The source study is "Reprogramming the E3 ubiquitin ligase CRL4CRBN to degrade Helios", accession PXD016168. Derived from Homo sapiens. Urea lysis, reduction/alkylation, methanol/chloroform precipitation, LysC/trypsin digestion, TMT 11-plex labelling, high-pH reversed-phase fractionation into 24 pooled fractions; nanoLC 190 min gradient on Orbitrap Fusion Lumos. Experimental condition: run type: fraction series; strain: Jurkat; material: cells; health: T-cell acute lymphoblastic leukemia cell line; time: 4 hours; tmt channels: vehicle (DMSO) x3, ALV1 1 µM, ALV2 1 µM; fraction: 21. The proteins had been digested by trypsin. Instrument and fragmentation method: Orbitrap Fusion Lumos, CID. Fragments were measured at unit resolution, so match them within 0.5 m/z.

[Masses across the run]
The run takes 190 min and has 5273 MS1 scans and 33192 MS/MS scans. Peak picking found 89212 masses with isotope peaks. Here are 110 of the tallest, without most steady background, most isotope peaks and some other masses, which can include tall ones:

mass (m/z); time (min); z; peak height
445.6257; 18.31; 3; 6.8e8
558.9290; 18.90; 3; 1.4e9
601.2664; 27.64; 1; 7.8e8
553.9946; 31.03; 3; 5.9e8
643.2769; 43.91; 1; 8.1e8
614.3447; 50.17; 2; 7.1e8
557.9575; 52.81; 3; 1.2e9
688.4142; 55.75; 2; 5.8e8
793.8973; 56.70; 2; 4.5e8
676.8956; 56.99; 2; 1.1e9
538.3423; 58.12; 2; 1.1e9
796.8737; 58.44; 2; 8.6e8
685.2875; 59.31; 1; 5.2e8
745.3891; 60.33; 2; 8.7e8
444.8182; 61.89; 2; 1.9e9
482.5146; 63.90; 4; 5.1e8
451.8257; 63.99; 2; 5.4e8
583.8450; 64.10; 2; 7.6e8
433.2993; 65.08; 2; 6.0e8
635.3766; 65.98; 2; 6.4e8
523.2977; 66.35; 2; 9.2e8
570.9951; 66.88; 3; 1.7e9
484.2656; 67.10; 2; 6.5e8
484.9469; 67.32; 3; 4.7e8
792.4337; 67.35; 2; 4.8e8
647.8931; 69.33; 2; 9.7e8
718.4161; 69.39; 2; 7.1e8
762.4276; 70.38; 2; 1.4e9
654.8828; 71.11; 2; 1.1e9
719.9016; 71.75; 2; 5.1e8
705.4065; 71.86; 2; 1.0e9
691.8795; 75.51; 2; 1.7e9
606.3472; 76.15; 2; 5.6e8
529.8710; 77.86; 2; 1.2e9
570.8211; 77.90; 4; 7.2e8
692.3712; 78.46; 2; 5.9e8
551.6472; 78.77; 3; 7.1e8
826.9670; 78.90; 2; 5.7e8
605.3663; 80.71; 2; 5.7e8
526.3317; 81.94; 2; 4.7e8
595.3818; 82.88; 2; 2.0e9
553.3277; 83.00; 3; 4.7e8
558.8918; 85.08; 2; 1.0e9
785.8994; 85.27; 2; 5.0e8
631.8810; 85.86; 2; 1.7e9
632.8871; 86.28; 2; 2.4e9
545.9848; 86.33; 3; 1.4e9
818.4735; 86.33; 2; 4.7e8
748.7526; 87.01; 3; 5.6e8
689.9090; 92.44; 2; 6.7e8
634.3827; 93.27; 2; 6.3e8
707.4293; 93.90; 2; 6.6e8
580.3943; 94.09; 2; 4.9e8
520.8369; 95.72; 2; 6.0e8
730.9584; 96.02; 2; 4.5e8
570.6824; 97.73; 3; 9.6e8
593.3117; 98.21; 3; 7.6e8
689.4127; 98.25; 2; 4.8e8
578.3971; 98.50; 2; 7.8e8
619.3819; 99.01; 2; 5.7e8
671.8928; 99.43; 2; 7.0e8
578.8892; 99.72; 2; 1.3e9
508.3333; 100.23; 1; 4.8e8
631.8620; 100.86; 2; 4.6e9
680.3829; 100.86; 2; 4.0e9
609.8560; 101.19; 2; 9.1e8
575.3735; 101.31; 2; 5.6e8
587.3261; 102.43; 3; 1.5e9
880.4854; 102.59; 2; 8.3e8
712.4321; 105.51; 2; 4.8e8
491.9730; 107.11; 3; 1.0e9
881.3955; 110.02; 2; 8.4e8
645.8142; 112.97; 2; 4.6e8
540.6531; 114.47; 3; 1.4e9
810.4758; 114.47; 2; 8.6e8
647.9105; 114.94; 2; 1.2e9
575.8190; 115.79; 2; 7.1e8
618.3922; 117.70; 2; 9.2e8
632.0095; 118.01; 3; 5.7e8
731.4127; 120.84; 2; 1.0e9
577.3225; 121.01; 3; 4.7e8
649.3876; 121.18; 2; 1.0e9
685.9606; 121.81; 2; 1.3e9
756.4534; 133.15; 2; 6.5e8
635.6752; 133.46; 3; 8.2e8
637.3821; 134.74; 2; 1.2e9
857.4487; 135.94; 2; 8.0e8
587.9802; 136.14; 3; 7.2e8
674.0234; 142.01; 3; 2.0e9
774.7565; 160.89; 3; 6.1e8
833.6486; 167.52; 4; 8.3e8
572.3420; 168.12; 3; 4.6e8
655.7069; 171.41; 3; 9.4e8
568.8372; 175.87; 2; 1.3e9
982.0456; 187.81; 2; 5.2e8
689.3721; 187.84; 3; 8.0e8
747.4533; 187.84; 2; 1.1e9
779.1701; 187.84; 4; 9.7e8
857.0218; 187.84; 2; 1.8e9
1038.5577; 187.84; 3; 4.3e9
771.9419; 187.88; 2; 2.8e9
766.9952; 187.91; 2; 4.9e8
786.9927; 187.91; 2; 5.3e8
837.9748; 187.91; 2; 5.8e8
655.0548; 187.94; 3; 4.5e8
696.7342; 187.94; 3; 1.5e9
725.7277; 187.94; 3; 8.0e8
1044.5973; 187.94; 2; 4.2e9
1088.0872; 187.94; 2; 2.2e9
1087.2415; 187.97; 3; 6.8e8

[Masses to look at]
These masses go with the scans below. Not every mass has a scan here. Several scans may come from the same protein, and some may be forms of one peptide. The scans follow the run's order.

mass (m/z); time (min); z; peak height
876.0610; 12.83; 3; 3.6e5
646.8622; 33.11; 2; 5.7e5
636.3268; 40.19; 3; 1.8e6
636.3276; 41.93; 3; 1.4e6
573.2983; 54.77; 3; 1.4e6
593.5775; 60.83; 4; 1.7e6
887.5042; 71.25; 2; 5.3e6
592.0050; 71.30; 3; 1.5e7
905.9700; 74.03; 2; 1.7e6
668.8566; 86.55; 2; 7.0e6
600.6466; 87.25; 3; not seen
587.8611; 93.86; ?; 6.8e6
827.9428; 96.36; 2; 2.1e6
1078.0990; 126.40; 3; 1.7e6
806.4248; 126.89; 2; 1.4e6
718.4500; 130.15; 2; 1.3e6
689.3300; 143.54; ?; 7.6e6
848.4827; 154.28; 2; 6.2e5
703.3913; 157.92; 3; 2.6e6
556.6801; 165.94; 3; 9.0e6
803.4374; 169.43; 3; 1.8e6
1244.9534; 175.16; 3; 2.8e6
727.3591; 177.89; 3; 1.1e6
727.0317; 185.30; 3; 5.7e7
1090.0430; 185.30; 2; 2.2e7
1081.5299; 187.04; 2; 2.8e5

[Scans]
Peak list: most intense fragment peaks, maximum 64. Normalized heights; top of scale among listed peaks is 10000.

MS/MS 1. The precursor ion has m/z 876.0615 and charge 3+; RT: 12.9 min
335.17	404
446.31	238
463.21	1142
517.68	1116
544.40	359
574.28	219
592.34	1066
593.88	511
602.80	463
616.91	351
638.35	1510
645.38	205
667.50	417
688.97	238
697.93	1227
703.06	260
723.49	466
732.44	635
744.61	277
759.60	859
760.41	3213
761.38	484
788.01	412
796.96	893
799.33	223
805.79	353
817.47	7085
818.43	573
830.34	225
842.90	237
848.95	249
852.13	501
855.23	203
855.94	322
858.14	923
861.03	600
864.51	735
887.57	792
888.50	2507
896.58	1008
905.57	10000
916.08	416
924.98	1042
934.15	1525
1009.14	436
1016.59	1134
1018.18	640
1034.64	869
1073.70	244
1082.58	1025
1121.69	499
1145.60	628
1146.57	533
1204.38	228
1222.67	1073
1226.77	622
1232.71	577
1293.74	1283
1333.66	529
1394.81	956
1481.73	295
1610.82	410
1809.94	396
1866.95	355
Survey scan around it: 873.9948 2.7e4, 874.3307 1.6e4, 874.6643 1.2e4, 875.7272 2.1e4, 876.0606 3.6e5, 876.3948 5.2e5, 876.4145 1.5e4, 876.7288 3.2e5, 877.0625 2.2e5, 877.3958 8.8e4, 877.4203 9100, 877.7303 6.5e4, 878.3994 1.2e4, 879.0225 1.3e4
Candidate: [TMT6plex]-GQESQQM[Oxidation]STATSEQAGPAEQC[Carbamidomethyl]R
Match confidence: 0.99
Ions assigned: y2 at 335.17, y3 at 463.21, y4 at 592.34, y6 at 760.41, y7 at 817.47, y8 at 888.50, y9 at 1016.59, y10 at 1145.60, y11 at 1232.71, y11(2+) at 616.91, y12 at 1333.66, y12(2+) at 667.50, y13(2+) at 703.06, b3 at 544.40, b5 at 759.60, b6 at 887.57, b7 at 1034.64, b8 at 1121.69, b9 at 1222.67, b10 at 1293.74, b11 at 1394.81, b11(2+) at 697.93, b12 at 1481.73, b13 at 1610.82, b15 at 1809.94, b15(2+) at 905.57, b16 at 1866.95, b16(2+) at 934.15, b18(2+) at 1018.18, b19(2+) at 1082.58, b21(2+) at 1226.77, y3-17 at 446.31, y4-18 at 574.28, y5-18 at 645.38, y14-18(2+) at 744.61, y15-18(2+) at 788.01, b11-18(2+) at 688.97, b12-18(2+) at 732.44, b14-18(2+) at 861.03, b15-18(2+) at 896.58, b16-18(2+) at 924.98, b18-18(2+) at 1009.14, b19-18(2+) at 1073.70, y15(2+) or b13-18(2+) at 796.96, y6+i at 761.38, y7+i at 818.43

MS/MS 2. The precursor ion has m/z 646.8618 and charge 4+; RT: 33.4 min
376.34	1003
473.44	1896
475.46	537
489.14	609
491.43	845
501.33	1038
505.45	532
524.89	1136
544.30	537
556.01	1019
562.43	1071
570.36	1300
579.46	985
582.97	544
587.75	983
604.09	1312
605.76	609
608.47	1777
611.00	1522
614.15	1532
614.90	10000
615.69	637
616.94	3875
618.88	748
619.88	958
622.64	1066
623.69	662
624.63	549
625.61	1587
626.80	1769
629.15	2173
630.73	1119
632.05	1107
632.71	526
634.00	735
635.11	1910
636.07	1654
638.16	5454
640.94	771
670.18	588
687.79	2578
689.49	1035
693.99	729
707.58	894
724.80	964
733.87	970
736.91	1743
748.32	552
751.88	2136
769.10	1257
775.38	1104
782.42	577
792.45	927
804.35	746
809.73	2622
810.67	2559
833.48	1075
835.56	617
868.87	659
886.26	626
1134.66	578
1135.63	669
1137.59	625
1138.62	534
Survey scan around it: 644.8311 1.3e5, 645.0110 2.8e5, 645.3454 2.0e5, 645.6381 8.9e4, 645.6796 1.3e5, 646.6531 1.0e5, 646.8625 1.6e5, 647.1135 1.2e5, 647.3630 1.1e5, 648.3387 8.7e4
Candidate: [TMT6plex]-K[TMT6plex]VQYAPERPGPQPTAETTR
Match confidence: 0.35
Ions assigned: y7 at 775.38, y14(2+) at 769.10, b5(2+) at 524.89, b7(2+) at 638.16, b16(3+) at 736.91, y11-17 at 1137.59, y11-17+i at 1138.62

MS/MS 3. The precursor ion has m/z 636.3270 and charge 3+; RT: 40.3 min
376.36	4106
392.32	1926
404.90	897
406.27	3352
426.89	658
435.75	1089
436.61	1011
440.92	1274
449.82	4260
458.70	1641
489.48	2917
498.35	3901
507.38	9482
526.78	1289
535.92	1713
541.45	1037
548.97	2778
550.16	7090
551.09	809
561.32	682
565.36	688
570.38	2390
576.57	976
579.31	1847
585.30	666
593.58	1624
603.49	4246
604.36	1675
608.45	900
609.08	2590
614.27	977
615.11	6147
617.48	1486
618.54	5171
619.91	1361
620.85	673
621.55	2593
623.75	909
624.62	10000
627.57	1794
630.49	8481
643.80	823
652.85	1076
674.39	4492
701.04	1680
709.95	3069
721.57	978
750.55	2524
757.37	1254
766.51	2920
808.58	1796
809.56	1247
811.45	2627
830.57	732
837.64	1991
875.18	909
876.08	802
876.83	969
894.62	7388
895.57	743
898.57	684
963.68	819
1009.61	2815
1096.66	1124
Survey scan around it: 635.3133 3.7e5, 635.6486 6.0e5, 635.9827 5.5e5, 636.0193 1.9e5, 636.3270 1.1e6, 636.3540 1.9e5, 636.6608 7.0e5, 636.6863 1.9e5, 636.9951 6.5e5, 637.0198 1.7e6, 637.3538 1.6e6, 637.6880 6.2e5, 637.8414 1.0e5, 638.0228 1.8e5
Candidate: [TMT6plex]-QNSDHSN[Deamidated]GSFNLK[TMT6plex]
Match confidence: 0.98
Ions assigned: y1 at 376.36, y2 at 489.48, y3 at 603.49, y4 at 750.55, y5 at 837.64, y6 at 894.62, y7 at 1009.61, y8 at 1096.66, y8(2+) at 548.97, y9(2+) at 617.48, b4 at 674.39, b5 at 811.45, b5(2+) at 406.27, b6 at 898.57, b6(2+) at 449.82, b7(2+) at 507.38, b8(2+) at 535.92, b9(2+) at 579.31, b10(2+) at 652.85, b11(2+) at 709.95, b6-18(2+) at 440.92, b7-18(2+) at 498.35, b8-18(2+) at 526.78, b9-18(2+) at 570.38, b11-18(2+) at 701.04, b12-18(2+) at 757.37, b12(2+) or y12-18(2+) at 766.51, prec-18(3+) at 630.49, y3+i at 604.36, y6+i at 895.57

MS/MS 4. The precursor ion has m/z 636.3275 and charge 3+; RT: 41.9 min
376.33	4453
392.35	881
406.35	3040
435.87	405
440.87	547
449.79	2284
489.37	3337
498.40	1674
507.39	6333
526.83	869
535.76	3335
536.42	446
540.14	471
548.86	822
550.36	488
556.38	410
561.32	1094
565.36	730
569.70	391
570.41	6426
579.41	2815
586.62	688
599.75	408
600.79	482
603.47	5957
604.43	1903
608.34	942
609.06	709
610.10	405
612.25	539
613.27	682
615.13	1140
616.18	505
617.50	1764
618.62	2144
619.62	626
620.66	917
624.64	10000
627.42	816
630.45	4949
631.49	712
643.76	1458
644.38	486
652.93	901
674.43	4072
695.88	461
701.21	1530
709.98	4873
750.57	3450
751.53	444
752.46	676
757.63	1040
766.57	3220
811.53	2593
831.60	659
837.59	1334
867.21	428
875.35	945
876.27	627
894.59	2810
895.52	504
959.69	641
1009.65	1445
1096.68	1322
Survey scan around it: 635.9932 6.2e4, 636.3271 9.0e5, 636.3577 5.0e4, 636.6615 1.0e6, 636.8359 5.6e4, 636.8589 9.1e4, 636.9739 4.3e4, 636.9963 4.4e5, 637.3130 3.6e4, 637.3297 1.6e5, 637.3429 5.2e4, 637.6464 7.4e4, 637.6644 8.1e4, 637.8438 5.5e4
Same precursor as scan 3, but 2 min later. Recurring here: scan 3's y3, y4, y5, y6, y7, y8, y8(2+) and y9(2+).
Candidate: [TMT6plex]-QNSDHSN[Deamidated]GSFNLK[TMT6plex]
Match confidence: 0.98
Ions assigned: y1 at 376.33, y2 at 489.37, y3 at 603.47, y4 at 750.57, y5 at 837.59, y6 at 894.59, y7 at 1009.65, y8 at 1096.68, y8(2+) at 548.86, y9(2+) at 617.50, b4 at 674.43, b5 at 811.53, b5(2+) at 406.35, b6(2+) at 449.79, b7(2+) at 507.39, b8(2+) at 535.76, b9(2+) at 579.41, b10(2+) at 652.93, b11(2+) at 709.98, b12(2+) at 766.57, b6-18(2+) at 440.87, b7-18(2+) at 498.40, b8-18(2+) at 526.83, b9-18(2+) at 570.41, b12-18(2+) at 757.63, prec-18(3+) at 630.45, y3+i at 604.43, y4+i at 751.53, y6+i at 895.52

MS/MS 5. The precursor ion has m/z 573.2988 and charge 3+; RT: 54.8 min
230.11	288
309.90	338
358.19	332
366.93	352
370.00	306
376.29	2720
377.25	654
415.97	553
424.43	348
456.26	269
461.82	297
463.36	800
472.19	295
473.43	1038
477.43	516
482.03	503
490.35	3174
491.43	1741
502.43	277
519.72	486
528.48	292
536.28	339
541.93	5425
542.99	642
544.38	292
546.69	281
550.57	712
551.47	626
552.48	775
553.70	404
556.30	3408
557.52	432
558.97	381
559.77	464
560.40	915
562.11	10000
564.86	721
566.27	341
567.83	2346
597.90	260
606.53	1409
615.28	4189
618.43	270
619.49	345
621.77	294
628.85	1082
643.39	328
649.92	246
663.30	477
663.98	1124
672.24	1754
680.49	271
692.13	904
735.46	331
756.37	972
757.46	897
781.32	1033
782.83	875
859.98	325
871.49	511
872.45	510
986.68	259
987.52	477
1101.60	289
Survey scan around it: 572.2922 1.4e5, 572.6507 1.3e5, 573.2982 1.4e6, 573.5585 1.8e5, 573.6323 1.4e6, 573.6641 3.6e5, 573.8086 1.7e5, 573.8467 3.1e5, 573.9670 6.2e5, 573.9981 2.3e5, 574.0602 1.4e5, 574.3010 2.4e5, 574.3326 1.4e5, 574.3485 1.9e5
Candidate: [TMT6plex]-YYSIDDNQNK[TMT6plex]
Match confidence: 0.99
Ions assigned: y1 at 376.29, y2 at 490.35, y3 at 618.43, y5(2+) at 424.43, b2 at 556.30, b3 at 643.39, b4 at 756.37, b5 at 871.49, b9(2+) at 672.24, b7-18(2+) at 541.93, a3 or b8(2+) at 615.28, y1+i at 377.25

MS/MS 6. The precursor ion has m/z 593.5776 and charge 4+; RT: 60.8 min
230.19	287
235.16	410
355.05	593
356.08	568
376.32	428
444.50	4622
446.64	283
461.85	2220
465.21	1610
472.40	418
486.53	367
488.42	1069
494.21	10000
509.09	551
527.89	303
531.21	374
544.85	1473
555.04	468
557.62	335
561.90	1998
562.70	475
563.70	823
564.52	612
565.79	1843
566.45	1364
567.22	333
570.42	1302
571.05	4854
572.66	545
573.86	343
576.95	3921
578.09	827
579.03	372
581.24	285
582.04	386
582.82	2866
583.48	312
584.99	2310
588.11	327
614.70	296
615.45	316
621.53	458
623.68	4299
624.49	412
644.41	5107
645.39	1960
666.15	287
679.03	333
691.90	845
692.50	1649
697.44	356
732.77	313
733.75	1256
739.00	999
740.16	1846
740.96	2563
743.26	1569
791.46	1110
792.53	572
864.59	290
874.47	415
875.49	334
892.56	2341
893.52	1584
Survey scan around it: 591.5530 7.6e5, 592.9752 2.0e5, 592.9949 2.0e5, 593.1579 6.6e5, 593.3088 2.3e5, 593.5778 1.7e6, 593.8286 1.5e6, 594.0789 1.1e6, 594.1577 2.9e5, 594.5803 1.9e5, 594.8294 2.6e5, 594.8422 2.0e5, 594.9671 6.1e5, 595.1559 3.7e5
Candidate: unknown

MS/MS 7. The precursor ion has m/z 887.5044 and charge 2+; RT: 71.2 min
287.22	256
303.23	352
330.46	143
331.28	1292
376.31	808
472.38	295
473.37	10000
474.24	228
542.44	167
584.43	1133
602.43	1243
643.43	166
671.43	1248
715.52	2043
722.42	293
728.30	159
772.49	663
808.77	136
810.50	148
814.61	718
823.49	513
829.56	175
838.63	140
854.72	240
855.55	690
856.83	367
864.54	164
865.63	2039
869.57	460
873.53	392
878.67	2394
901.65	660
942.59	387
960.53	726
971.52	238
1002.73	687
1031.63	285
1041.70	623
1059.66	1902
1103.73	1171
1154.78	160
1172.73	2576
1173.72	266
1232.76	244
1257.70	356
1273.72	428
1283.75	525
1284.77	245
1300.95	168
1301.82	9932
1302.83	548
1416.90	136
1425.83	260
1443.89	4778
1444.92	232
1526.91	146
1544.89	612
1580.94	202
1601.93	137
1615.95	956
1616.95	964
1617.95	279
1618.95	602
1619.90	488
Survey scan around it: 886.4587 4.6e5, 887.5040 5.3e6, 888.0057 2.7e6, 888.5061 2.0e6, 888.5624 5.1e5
Candidate: [TMT6plex]-TPNETTSVLEPK[TMT6plex]
Match confidence: 0.99
Ions assigned: y1 at 376.31, y2 at 473.37, y3 at 602.43, y4 at 715.52, y5 at 814.61, y6 at 901.65, y7 at 1002.73, y8 at 1103.73, y9 at 1232.76, y11 at 1443.89, y11(2+) at 722.42, b1 at 331.28, b3 at 542.44, b4 at 671.43, b5 at 772.49, b6 at 873.53, b7 at 960.53, b8 at 1059.66, b9 at 1172.73, b10 at 1301.82, y3-18 at 584.43, y11-18 at 1425.83, b6-18 at 855.55, b7-18 at 942.59, b8-18 at 1041.70, b9-18 at 1154.78, b10-18 at 1283.75, a1 at 303.23, a8 at 1031.63, a10 at 1273.72, prec-18(2+) at 878.67, y2+i at 474.24, b9+i at 1173.72, b10+i at 1302.83, y11+i at 1444.92

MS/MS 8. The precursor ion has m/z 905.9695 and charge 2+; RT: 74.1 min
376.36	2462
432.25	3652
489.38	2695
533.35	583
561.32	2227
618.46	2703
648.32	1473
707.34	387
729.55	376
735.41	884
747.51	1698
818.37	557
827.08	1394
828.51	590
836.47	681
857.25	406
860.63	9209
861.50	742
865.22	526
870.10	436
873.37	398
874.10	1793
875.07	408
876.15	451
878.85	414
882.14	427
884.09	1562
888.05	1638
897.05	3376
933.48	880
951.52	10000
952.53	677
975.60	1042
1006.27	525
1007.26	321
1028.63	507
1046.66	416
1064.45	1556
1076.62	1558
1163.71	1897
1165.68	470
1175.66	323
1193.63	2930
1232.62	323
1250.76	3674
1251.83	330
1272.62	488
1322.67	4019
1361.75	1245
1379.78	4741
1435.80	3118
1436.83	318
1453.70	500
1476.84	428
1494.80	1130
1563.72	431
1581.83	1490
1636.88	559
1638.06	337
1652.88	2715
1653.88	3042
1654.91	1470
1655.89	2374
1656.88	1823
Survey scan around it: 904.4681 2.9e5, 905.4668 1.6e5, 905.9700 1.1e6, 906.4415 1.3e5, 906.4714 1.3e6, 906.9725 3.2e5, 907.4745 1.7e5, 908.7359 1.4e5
Candidate: [TMT6plex]-SDESSTDLEELK[TMT6plex]
Match confidence: 0.99
Ions assigned: y1 at 376.36, y2 at 489.38, y3 at 618.46, y4 at 747.51, y5 at 860.63, y6 at 975.60, y7 at 1076.62, y8 at 1163.71, y9 at 1250.76, y10 at 1379.78, y11 at 1494.80, b2 at 432.25, b3 at 561.32, b4 at 648.32, b5 at 735.41, b6 at 836.47, b7 at 951.52, b8 at 1064.45, b9 at 1193.63, b10 at 1322.67, b11 at 1435.80, y4-18 at 729.55, y10-18 at 1361.75, y11-18 at 1476.84, b6-18 at 818.37, b7-18 at 933.48, b8-18 at 1046.66, b9-18 at 1175.66, a3 at 533.35, a5 at 707.34, a9 at 1165.68, prec-18(2+) at 897.05, y5+i at 861.50, b7+i at 952.53, y9+i at 1251.83, b11+i at 1436.83

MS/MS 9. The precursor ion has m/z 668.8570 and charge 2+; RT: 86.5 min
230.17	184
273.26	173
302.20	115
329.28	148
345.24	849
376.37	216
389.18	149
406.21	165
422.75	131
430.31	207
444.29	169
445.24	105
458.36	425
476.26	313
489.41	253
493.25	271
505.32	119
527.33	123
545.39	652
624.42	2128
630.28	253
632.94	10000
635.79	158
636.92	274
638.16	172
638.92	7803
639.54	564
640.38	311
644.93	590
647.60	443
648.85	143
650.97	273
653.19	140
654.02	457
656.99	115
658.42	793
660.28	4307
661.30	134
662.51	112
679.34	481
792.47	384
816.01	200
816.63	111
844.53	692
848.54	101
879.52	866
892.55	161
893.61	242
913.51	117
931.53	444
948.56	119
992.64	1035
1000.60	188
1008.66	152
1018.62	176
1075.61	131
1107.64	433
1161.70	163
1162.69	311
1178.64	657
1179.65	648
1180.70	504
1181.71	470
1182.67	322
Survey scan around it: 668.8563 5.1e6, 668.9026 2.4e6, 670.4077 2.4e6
Candidate: [TMT6plex]-DLSIWSSGSR
Match confidence: 0.99
Ions assigned: y5 at 493.25, y6 at 679.34, y7 at 792.47, y8 at 879.52, y9 at 992.64, b1 at 345.24, b2 at 458.36, b3 at 545.39, b4 at 658.42, b5 at 844.53, b6 at 931.53, b7 at 1018.62, b9 at 1162.69, y5-17 at 476.26, a2 at 430.31, prec-18(2+) at 660.28

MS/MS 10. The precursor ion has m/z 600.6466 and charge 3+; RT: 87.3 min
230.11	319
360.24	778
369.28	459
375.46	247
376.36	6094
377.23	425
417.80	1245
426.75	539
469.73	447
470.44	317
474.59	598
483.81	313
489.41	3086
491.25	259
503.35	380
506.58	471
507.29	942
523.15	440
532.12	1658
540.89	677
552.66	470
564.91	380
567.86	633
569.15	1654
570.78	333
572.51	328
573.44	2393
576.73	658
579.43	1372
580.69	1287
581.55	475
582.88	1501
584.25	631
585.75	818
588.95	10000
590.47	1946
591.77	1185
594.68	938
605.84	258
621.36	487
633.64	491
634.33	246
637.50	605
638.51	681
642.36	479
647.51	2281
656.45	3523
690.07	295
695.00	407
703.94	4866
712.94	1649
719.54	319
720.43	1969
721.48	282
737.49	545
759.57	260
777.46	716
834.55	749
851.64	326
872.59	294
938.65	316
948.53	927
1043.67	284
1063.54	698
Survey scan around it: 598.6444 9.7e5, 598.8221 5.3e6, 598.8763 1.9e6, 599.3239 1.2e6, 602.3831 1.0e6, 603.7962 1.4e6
Candidate: [TMT6plex]-FEDVGGNDM[Oxidation]TLK[TMT6plex]
Match confidence: 0.99
Ions assigned: y1 at 376.36, y2 at 489.41, y3 at 590.47, y4 at 737.49, y4(2+) at 369.28, y5(2+) at 426.75, y6(2+) at 483.81, y8(2+) at 540.89, b3 at 621.36, b4 at 720.43, b5 at 777.46, b6(2+) at 417.80, b7 at 948.53, b8 at 1063.54, b9(2+) at 605.84, b10(2+) at 656.45, y3-18 at 572.51, y3-17 at 573.44, y4-18 at 719.54, b10-18(2+) at 647.51, b8(2+) or y8-18(2+) at 532.12, prec-18(3+) at 594.68, b4+i at 721.48

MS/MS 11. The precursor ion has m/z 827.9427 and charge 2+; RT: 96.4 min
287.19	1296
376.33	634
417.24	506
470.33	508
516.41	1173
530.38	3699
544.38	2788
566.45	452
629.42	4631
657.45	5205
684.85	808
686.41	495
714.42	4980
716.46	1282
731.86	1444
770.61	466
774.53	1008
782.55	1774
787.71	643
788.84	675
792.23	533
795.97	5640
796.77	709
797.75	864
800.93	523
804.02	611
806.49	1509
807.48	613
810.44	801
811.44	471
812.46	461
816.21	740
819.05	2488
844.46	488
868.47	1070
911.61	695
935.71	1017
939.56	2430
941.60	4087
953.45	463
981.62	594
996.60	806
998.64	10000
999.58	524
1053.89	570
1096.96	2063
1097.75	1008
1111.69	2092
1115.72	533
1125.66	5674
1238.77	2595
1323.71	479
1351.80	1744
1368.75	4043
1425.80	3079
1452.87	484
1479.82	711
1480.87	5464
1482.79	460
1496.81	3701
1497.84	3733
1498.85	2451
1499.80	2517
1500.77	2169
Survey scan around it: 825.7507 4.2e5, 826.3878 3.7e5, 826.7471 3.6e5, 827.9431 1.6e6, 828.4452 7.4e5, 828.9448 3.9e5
Candidate: [TMT6plex]-GPC[Carbamidomethyl]IGPGAGEILER
Match confidence: 0.99
Ions assigned: y3 at 417.24, y4 at 530.38, y6 at 716.46, y8 at 844.46, y9 at 941.60, y10 at 998.64, y11 at 1111.69, y13 at 1368.75, y13(2+) at 684.85, b3 at 544.38, b4 at 657.45, b5 at 714.42, b7 at 868.47, b8 at 939.56, b9 at 996.60, b10 at 1125.66, b11 at 1238.77, b12 at 1351.80, b13 at 1480.87, y7-17 at 770.61, y10-17 at 981.62, a3 at 516.41, a4 at 629.42, a5 at 686.41, a8 at 911.61, a12 at 1323.71, a13 at 1452.87, b1 or y2-17 at 287.19, prec-18(2+) at 819.05, y10+i at 999.58

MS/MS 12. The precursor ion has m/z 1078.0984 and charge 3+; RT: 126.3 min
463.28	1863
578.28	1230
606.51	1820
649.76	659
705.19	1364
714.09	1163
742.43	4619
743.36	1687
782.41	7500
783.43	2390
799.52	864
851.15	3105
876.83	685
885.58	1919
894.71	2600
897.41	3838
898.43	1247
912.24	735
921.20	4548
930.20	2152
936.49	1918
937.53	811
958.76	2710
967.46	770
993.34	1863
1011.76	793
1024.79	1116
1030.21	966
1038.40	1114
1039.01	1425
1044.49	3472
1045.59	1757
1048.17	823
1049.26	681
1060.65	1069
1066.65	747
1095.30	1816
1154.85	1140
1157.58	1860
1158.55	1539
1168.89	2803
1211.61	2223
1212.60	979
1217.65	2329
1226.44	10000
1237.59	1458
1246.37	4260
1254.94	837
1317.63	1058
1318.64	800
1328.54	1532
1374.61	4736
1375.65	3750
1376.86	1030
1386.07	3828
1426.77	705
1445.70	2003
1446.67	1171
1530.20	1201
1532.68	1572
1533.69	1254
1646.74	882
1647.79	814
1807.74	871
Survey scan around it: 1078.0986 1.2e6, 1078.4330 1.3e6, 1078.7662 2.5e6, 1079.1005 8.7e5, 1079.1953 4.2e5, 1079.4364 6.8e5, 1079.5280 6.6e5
Candidate: [TMT6plex]-YFSDGHC[Carbamidomethyl]DSQC[Carbamidomethyl]NSAGC[Carbamidomethyl]LFDGFDC[Carbamidomethyl]QR
Match confidence: 0.99
Ions assigned: y3 at 463.28, y4 at 578.28, y6 at 782.41, y7 at 897.41, y8 at 1044.49, y9 at 1157.58, y10 at 1317.63, y11 at 1374.61, y12 at 1445.70, y13 at 1532.68, y14 at 1646.74, y17(2+) at 1011.76, y21(2+) at 1246.37, b4 at 742.43, b5 at 799.52, b6 at 936.49, b8 at 1211.61, b8(2+) at 606.51, b9(2+) at 649.76, b10 at 1426.77, b10(2+) at 714.09, b12(2+) at 851.15, b13(2+) at 894.71, b14(2+) at 930.20, b16(2+) at 1038.40, b17(2+) at 1095.30, b18(2+) at 1168.89, b19(2+) at 1226.44, b20(2+) at 1254.94, b13-18(2+) at 885.58, b14-18(2+) at 921.20, b4+i at 743.36, y6+i at 783.43, y7+i at 898.43, b6+i at 937.53, y8+i at 1045.59, y9+i at 1158.55, b8+i at 1212.60, y10+i at 1318.64, y11+i at 1375.65, y12+i at 1446.67, y13+i at 1533.69, y14+i at 1647.79

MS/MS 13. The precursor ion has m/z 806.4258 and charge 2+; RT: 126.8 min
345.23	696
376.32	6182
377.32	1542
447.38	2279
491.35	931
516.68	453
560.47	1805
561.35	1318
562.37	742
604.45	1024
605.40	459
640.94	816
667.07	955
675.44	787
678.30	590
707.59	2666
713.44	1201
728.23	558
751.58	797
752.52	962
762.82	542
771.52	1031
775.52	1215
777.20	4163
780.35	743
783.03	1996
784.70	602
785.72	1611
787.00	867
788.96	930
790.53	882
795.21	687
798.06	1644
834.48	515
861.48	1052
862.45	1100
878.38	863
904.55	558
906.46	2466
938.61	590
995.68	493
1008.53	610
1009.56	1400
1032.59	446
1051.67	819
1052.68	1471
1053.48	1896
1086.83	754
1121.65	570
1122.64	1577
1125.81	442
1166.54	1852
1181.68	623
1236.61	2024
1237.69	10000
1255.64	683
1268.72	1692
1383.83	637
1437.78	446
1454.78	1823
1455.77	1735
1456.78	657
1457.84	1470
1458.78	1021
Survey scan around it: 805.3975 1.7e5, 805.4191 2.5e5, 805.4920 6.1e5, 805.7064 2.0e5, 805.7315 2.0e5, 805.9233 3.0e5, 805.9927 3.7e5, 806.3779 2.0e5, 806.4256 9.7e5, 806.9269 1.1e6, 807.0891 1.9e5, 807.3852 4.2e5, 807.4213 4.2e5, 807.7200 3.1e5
Candidate: [TMT6plex]-DSEGGWFIDK[TMT6plex]
Match confidence: 0.99
Ions assigned: y1 at 376.32, y2 at 491.35, y3 at 604.45, y4 at 751.58, y7 at 1051.67, b1 at 345.23, b5 at 675.44, b6 at 861.48, b7 at 1008.53, b8 at 1121.65, b9 at 1236.61, y1+i at 377.32, y3+i at 605.40

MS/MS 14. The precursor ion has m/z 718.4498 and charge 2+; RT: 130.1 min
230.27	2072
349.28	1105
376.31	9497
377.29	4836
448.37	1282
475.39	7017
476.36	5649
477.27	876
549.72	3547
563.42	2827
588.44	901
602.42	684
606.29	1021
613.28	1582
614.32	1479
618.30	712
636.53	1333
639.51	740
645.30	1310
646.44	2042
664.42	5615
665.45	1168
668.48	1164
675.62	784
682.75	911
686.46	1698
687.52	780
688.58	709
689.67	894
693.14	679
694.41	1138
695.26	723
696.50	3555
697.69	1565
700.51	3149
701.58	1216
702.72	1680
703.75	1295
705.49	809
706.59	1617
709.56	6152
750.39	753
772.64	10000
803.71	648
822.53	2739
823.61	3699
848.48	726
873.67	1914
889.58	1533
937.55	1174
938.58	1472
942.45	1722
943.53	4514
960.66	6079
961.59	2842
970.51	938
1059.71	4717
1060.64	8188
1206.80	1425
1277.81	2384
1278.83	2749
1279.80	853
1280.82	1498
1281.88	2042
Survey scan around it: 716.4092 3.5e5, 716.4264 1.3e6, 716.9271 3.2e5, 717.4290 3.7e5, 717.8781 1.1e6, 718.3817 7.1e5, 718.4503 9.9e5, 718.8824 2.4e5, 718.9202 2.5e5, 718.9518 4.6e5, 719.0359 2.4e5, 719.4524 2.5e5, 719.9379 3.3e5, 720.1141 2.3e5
Candidate: [TMT6plex]-FVSTPSLVK[TMT6plex]
Match confidence: 0.99
Ions assigned: y1 at 376.31, y2 at 475.39, y3 at 588.44, y4 at 675.62, y5 at 772.64, y6 at 873.67, y7 at 960.66, y8 at 1059.71, b3 at 563.42, b4 at 664.42, b6 at 848.48, b8 at 1060.64, b4-18 at 646.44, a1 at 349.28, a2 at 448.37, b7-18 or y7-17 at 943.53, prec-18(2+) at 709.56, b4+i at 665.45

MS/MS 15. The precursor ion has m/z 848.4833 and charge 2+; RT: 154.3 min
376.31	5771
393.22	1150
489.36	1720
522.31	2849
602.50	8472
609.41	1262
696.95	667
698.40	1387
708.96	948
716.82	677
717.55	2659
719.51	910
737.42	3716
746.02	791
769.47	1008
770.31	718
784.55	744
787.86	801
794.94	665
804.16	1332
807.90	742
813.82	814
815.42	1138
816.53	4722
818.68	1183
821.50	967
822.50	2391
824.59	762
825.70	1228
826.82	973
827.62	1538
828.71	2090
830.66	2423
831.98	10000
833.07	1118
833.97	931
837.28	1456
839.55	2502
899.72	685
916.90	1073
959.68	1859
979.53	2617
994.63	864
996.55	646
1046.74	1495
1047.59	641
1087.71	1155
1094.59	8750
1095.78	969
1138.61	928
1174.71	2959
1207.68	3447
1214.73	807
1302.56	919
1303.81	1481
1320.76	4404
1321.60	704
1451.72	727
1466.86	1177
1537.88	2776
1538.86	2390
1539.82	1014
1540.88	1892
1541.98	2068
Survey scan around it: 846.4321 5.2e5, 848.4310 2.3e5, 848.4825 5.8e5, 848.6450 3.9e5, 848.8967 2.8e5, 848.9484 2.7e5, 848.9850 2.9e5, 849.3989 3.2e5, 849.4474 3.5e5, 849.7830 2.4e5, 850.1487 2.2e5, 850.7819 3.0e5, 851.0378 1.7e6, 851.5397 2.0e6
Candidate: [TMT6plex]-YESQIEDLIK[TMT6plex]
Match confidence: 0.99
Ions assigned: y1 at 376.31, y2 at 489.36, y3 at 602.50, y4 at 717.55, y6 at 959.68, y7 at 1087.71, y8 at 1174.71, y9 at 1303.81, b1 at 393.22, b2 at 522.31, b3 at 609.41, b4 at 737.42, b6 at 979.53, b7 at 1094.59, b8 at 1207.68, b9 at 1320.76, b4-18 at 719.51, a5 at 822.50, prec-18(2+) at 839.55, b7+i at 1095.78, b9+i at 1321.60

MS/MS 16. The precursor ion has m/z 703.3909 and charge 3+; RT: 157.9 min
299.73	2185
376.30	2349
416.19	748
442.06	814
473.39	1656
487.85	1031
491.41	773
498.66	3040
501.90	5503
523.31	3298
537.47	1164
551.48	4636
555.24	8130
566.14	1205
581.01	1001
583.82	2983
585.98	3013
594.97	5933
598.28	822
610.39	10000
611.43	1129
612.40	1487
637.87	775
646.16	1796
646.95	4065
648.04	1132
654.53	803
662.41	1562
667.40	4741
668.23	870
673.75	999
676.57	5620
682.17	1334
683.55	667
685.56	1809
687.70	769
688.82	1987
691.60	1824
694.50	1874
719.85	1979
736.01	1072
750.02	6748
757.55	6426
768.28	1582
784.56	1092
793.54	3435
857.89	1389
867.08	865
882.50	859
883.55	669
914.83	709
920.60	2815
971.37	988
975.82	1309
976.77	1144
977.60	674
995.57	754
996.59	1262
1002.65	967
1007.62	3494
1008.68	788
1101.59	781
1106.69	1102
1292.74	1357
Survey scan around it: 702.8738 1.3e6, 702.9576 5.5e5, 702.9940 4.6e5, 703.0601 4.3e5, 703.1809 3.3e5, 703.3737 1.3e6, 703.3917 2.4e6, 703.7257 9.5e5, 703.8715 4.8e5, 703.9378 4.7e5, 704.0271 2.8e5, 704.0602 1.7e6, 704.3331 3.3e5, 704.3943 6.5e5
Candidate: [TMT6plex]-RPDIYQVSYFSFK[TMT6plex]
Match confidence: 0.99
Ions assigned: y1 at 376.30, y2 at 523.31, y3 at 610.39, y4 at 757.55, y5 at 920.60, y6 at 1007.62, y7 at 1106.69, b3 at 598.28, b3(2+) at 299.73, b6 at 1002.65, b6(2+) at 501.90, b7 at 1101.59, b7(2+) at 551.48, b8(2+) at 594.97, b9(2+) at 676.57, b10(2+) at 750.02, b11(2+) at 793.54, b12(2+) at 867.08, b4-17 at 694.50, b8-18(2+) at 585.98, b9-18(2+) at 667.40, b11-18(2+) at 784.56, a4 at 683.55, y3+i at 611.43, y6+i at 1008.68

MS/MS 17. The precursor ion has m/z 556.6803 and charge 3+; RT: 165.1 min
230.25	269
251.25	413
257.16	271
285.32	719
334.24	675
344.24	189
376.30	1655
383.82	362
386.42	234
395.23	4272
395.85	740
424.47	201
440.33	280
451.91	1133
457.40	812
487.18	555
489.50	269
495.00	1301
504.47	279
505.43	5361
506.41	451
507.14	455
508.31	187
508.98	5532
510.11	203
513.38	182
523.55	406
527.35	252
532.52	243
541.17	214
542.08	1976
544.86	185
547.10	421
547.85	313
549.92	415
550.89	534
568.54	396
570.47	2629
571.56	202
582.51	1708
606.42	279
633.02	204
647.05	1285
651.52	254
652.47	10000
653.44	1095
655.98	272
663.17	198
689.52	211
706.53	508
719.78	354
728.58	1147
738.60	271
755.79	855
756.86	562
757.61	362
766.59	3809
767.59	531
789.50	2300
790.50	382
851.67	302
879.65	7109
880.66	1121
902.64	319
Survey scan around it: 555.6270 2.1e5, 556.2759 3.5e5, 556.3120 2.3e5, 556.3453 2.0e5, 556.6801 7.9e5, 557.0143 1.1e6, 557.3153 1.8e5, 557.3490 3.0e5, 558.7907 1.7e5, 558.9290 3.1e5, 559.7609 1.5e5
Candidate: [TMT6plex]-NLLPVLHFEK[TMT6plex]
Match confidence: 0.99
Ions assigned: y1 at 376.30, y2 at 505.43, y3 at 652.47, y4 at 789.50, y4(2+) at 395.23, y5 at 902.64, y5(2+) at 451.91, y7(2+) at 549.92, y8(2+) at 606.42, b1 at 344.24, b2 at 457.40, b3 at 570.47, b5 at 766.59, b5(2+) at 383.82, b6 at 879.65, b7(2+) at 508.98, b8(2+) at 582.51, b9(2+) at 647.05, y2+i at 506.41, b3+i at 571.56, y3+i at 653.44, b5+i at 767.59, y4+i at 790.50, b6+i at 880.66

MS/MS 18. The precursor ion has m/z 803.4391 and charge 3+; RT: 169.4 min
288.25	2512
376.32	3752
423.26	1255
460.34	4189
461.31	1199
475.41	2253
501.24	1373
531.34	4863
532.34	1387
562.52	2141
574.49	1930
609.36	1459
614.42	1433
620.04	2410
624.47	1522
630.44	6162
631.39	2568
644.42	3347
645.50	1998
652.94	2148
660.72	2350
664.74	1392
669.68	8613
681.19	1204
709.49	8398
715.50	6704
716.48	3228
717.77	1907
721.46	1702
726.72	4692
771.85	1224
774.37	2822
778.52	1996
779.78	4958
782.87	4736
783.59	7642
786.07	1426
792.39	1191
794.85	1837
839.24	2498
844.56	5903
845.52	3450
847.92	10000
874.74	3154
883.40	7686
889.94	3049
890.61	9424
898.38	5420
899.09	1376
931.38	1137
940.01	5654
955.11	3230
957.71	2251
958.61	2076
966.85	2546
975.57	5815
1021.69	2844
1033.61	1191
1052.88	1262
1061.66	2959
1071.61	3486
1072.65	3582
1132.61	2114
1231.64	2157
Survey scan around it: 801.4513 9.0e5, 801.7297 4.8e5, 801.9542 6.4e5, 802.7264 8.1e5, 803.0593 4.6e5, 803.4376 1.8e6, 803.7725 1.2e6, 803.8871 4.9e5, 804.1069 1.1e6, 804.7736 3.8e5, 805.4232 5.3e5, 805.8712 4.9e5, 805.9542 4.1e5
Candidate: NGTK[TMT6plex]PPLDADVNLEAIAGDLR
Match confidence: 0.99
Ions assigned: y2 at 288.25, y4 at 460.34, y5 at 531.34, y6 at 644.42, y7 at 715.50, y8 at 844.56, y9 at 957.71, y10 at 1071.61, y17(2+) at 889.94, b4 at 630.44, b9(2+) at 562.52, b10(2+) at 620.04, b11(2+) at 669.68, b12(2+) at 726.72, b13(2+) at 782.87, b14(2+) at 847.92, b15(2+) at 883.40, b16(2+) at 940.01, b5-18 at 709.49, y4+i at 461.31, y5+i at 532.34, b4+i at 631.39, y7+i at 716.48, y8+i at 845.52

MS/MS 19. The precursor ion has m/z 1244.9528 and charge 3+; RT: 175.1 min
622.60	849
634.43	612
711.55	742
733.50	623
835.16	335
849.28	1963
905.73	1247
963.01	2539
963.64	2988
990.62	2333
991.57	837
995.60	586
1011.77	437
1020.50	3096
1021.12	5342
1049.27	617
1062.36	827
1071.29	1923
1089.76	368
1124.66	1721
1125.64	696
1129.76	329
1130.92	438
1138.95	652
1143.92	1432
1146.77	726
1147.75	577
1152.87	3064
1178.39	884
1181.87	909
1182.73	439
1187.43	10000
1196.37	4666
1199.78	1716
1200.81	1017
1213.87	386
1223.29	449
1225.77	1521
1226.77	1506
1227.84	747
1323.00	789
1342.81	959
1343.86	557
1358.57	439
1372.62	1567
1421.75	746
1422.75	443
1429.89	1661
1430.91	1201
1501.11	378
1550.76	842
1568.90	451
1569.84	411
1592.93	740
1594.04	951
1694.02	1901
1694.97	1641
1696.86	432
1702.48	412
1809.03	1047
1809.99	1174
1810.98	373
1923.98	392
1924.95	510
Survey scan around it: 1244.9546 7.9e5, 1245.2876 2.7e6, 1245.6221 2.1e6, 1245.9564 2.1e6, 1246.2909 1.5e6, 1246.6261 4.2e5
Candidate: [TMT6plex]-TSYREEEPAEFQIDDTYSVPGVGTVVSGTTLR
Match confidence: 0.99
Ions assigned: y6 at 634.43, y7 at 733.50, y10 at 990.62, y11 at 1089.76, y12 at 1146.77, y13(2+) at 622.60, y14 at 1342.81, y15 at 1429.89, y16 at 1592.93, y17 at 1694.02, y18 at 1809.03, y19 at 1923.98, b6 at 995.60, b7 at 1124.66, b10 at 1421.75, b10(2+) at 711.55, b11 at 1568.90, b12 at 1696.86, b12(2+) at 849.28, b14 at 1924.95, b15(2+) at 1020.50, b16(2+) at 1071.29, b17(2+) at 1152.87, b18(2+) at 1196.37, b21(2+) at 1323.00, b22(2+) at 1372.62, b27(2+) at 1594.04, y12-17 at 1129.76, y13-18 at 1225.77, b16-18(2+) at 1062.36, y10+i at 991.57, b7+i at 1125.64, y14+i at 1343.86, b10+i at 1422.75, y15+i at 1430.91, b11+i at 1569.84, y17+i at 1694.97

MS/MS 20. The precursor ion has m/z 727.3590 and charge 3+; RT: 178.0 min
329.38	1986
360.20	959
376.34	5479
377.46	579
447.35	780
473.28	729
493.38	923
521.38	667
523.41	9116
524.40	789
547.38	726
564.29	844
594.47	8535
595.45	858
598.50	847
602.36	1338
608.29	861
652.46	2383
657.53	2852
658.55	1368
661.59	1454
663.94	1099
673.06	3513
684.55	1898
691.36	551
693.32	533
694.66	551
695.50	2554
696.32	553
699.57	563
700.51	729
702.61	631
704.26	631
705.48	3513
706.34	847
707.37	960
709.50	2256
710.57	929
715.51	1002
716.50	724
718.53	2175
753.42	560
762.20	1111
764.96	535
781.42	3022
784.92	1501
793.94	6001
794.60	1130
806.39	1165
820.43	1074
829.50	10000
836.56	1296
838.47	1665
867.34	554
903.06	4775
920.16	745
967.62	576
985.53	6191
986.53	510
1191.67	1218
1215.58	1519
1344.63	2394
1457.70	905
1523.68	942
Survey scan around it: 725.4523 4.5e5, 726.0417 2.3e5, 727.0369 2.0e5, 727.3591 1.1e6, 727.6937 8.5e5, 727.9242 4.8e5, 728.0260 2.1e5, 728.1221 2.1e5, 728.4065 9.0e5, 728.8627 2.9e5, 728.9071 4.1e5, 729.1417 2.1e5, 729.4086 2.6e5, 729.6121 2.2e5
Candidate: [TMT6plex]-QYMEGFN[Deamidated]DELEAFK[TMT6plex]
Match confidence: 0.95
Ions assigned: y1 at 376.34, y2 at 523.41, y3 at 594.47, y5 at 836.56, y8(2+) at 598.50, y10(2+) at 700.51, y11(2+) at 764.96, b2 at 521.38, b3 at 652.46, b4 at 781.42, b5 at 838.47, b6 at 985.53, b8 at 1215.58, b8(2+) at 608.29, b9 at 1344.63, b9(2+) at 673.06, b10 at 1457.70, b11(2+) at 793.94, b12(2+) at 829.50, b13(2+) at 903.06, y4-18 at 705.48, y10-18(2+) at 691.36, b6-18 at 967.62, b9-18(2+) at 663.94, b11-18(2+) at 784.92, a2 at 493.38, a4 at 753.42, b5-18 or b12-18(2+) at 820.43, y1+i at 377.46, y2+i at 524.40, y3+i at 595.45, y4-18+i at 706.34, b6+i at 986.53

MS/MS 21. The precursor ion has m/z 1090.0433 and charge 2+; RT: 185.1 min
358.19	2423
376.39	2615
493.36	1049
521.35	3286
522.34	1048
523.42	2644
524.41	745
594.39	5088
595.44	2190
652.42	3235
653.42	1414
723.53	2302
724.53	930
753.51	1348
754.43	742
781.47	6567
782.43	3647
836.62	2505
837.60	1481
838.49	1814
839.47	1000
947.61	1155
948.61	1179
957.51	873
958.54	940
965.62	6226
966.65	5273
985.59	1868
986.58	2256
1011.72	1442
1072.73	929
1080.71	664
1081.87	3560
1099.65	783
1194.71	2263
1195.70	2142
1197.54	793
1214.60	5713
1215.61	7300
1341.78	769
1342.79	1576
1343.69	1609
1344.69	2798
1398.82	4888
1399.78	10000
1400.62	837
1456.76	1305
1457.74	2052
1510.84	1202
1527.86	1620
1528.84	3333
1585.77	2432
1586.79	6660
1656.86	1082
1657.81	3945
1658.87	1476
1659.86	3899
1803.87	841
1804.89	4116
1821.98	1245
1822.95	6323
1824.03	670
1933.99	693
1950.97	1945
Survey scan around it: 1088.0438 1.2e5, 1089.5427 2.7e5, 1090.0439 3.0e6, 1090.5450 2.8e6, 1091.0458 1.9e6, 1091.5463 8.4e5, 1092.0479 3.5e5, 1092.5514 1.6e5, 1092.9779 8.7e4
Against scan 20, this peptide measures about 0.98 Da lighter. Recurring here: scan 20's b3, b4, b5, b6, y1, y2, y3 and y5.
Candidate: [TMT6plex]-QYMEGFNDELEAFK[TMT6plex]
Match confidence: 0.99
Ions assigned: y1 at 376.39, y2 at 523.42, y3 at 594.39, y4 at 723.53, y5 at 836.62, y6 at 965.62, y7 at 1080.71, y8 at 1194.71, y9 at 1341.78, y10 at 1398.82, y11 at 1527.86, y12 at 1658.87, y13 at 1821.98, b1 at 358.19, b2 at 521.35, b3 at 652.42, b4 at 781.47, b5 at 838.49, b6 at 985.59, b7 at 1099.65, b8 at 1214.60, b9 at 1343.69, b10 at 1456.76, b11 at 1585.77, b12 at 1656.86, b13 at 1803.87, y6-18 at 947.61, y6-17 at 948.61, y11-17 at 1510.84, y13-17 at 1804.89, b8-17 at 1197.54, a2 at 493.36, a4 at 753.51, a6 at 957.51, b2+i at 522.34, y2+i at 524.41, y3+i at 595.44, b3+i at 653.42, y4+i at 724.53, b4+i at 782.43, y5+i at 837.60, b5+i at 839.47, y8+i at 1195.70

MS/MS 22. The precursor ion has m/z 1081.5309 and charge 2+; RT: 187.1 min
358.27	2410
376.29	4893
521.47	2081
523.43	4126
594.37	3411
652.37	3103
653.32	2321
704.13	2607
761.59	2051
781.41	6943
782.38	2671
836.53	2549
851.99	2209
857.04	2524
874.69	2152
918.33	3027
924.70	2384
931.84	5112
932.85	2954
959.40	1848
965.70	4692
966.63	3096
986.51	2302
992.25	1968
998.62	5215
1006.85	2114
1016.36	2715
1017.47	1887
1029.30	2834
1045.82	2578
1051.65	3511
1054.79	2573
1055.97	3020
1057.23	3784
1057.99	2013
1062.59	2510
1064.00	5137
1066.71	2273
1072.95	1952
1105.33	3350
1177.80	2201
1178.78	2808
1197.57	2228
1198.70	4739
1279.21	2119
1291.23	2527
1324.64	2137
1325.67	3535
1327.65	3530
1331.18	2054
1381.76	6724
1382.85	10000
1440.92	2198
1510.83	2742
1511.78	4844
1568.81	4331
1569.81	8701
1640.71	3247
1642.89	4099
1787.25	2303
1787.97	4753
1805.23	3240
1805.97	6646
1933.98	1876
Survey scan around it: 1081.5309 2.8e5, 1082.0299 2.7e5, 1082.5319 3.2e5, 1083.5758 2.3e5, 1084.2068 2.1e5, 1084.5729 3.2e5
Relative to scan 21, this peptide measures about 17.02 Da lighter. Shared peaks include that scan's b2, b3, b4, y1, y2, y3, y5 and y6. Moved by the same mass: scan 21's b8 to 1197.57, b11 to 1568.81, y8 to 1177.80, y9 to 1324.64, y10 to 1381.76.
Candidate: [TMT6plex]-QYMEGFN[Ammonia-loss]DELEAFK[TMT6plex]
Match confidence: 0.70
Ions assigned: y1 at 376.29, y2 at 523.43, y3 at 594.37, y5 at 836.53, y6 at 965.70, y8 at 1177.80, y9 at 1324.64, y10 at 1381.76, y11 at 1510.83, y13 at 1805.23, b1 at 358.27, b2 at 521.47, b3 at 652.37, b4 at 781.41, b8 at 1197.57, b11 at 1568.81, y7-18 at 1062.59, prec-18(2+) at 1072.95, b4+i at 782.38, y6+i at 966.63

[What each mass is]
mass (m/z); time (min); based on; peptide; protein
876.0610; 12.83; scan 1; [TMT6plex]-GQESQQM[Oxidation]STATSEQAGPAEQC[Carbamidomethyl]R; BACH1
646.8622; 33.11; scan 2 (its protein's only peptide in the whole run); [TMT6plex]-K[TMT6plex]VQYAPERPGPQPTAETTR (only a guess); ARRB1, if the peptide is right (rests on one peptide)
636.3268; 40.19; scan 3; [TMT6plex]-QNSDHSN[Deamidated]GSFNLK[TMT6plex]; GTF2E2
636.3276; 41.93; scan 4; [TMT6plex]-QNSDHSN[Deamidated]GSFNLK[TMT6plex]; GTF2E2
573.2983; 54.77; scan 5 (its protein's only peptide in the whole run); [TMT6plex]-YYSIDDNQNK[TMT6plex]; NCOA7 (rests on one peptide)
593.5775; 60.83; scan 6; unassigned; -
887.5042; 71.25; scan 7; [TMT6plex]-TPNETTSVLEPK[TMT6plex]; PNISR
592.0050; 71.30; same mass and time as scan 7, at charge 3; [TMT6plex]-TPNETTSVLEPK[TMT6plex]; PNISR
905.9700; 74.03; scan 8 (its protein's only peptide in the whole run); [TMT6plex]-SDESSTDLEELK[TMT6plex]; SPIRE1 (rests on one peptide)
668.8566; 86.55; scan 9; [TMT6plex]-DLSIWSSGSR; MADD
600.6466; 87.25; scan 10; [TMT6plex]-FEDVGGNDM[Oxidation]TLK[TMT6plex]; NVL
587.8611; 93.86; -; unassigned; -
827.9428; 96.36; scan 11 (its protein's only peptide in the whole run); [TMT6plex]-GPC[Carbamidomethyl]IGPGAGEILER; ENKD1 (rests on one peptide)
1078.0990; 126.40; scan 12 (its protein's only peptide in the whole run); [TMT6plex]-YFSDGHC[Carbamidomethyl]DSQC[Carbamidomethyl]NSAGC[Carbamidomethyl]LFDGFDC[Carbamidomethyl]QR; NOTCH1 (rests on one peptide)
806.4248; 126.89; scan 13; [TMT6plex]-DSEGGWFIDK[TMT6plex]; NVL
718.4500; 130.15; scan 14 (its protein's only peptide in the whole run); [TMT6plex]-FVSTPSLVK[TMT6plex]; ATP5MC2 (rests on one peptide)
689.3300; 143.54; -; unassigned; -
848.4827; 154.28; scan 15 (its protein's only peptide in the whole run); [TMT6plex]-YESQIEDLIK[TMT6plex]; KIAA1586 (rests on one peptide)
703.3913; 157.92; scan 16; [TMT6plex]-RPDIYQVSYFSFK[TMT6plex]; AAK1
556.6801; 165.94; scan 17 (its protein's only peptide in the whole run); [TMT6plex]-NLLPVLHFEK[TMT6plex]; FBXO5 (rests on one peptide)
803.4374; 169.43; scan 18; NGTK[TMT6plex]PPLDADVNLEAIAGDLR; NVL
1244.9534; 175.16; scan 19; [TMT6plex]-TSYREEEPAEFQIDDTYSVPGVGTVVSGTTLR; GTPBP1
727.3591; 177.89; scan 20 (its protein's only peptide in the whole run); [TMT6plex]-QYMEGFN[Deamidated]DELEAFK[TMT6plex]; CDC37 (rests on one peptide)
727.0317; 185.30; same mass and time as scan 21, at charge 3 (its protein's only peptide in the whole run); [TMT6plex]-QYMEGFNDELEAFK[TMT6plex]; CDC37 (rests on one peptide)
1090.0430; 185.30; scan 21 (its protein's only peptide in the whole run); [TMT6plex]-QYMEGFNDELEAFK[TMT6plex]; CDC37 (rests on one peptide)
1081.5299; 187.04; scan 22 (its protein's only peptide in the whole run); [TMT6plex]-QYMEGFN[Ammonia-loss]DELEAFK[TMT6plex] (uncertain); CDC37, if the peptide is right (rests on one peptide)

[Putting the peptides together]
- Scans 10, 13 and 18: 3 peptides of Nuclear valosin-containing protein-like (NVL, O15381). These scans cover residues 168-177, 264-275 and 764-784 of its 856 residues.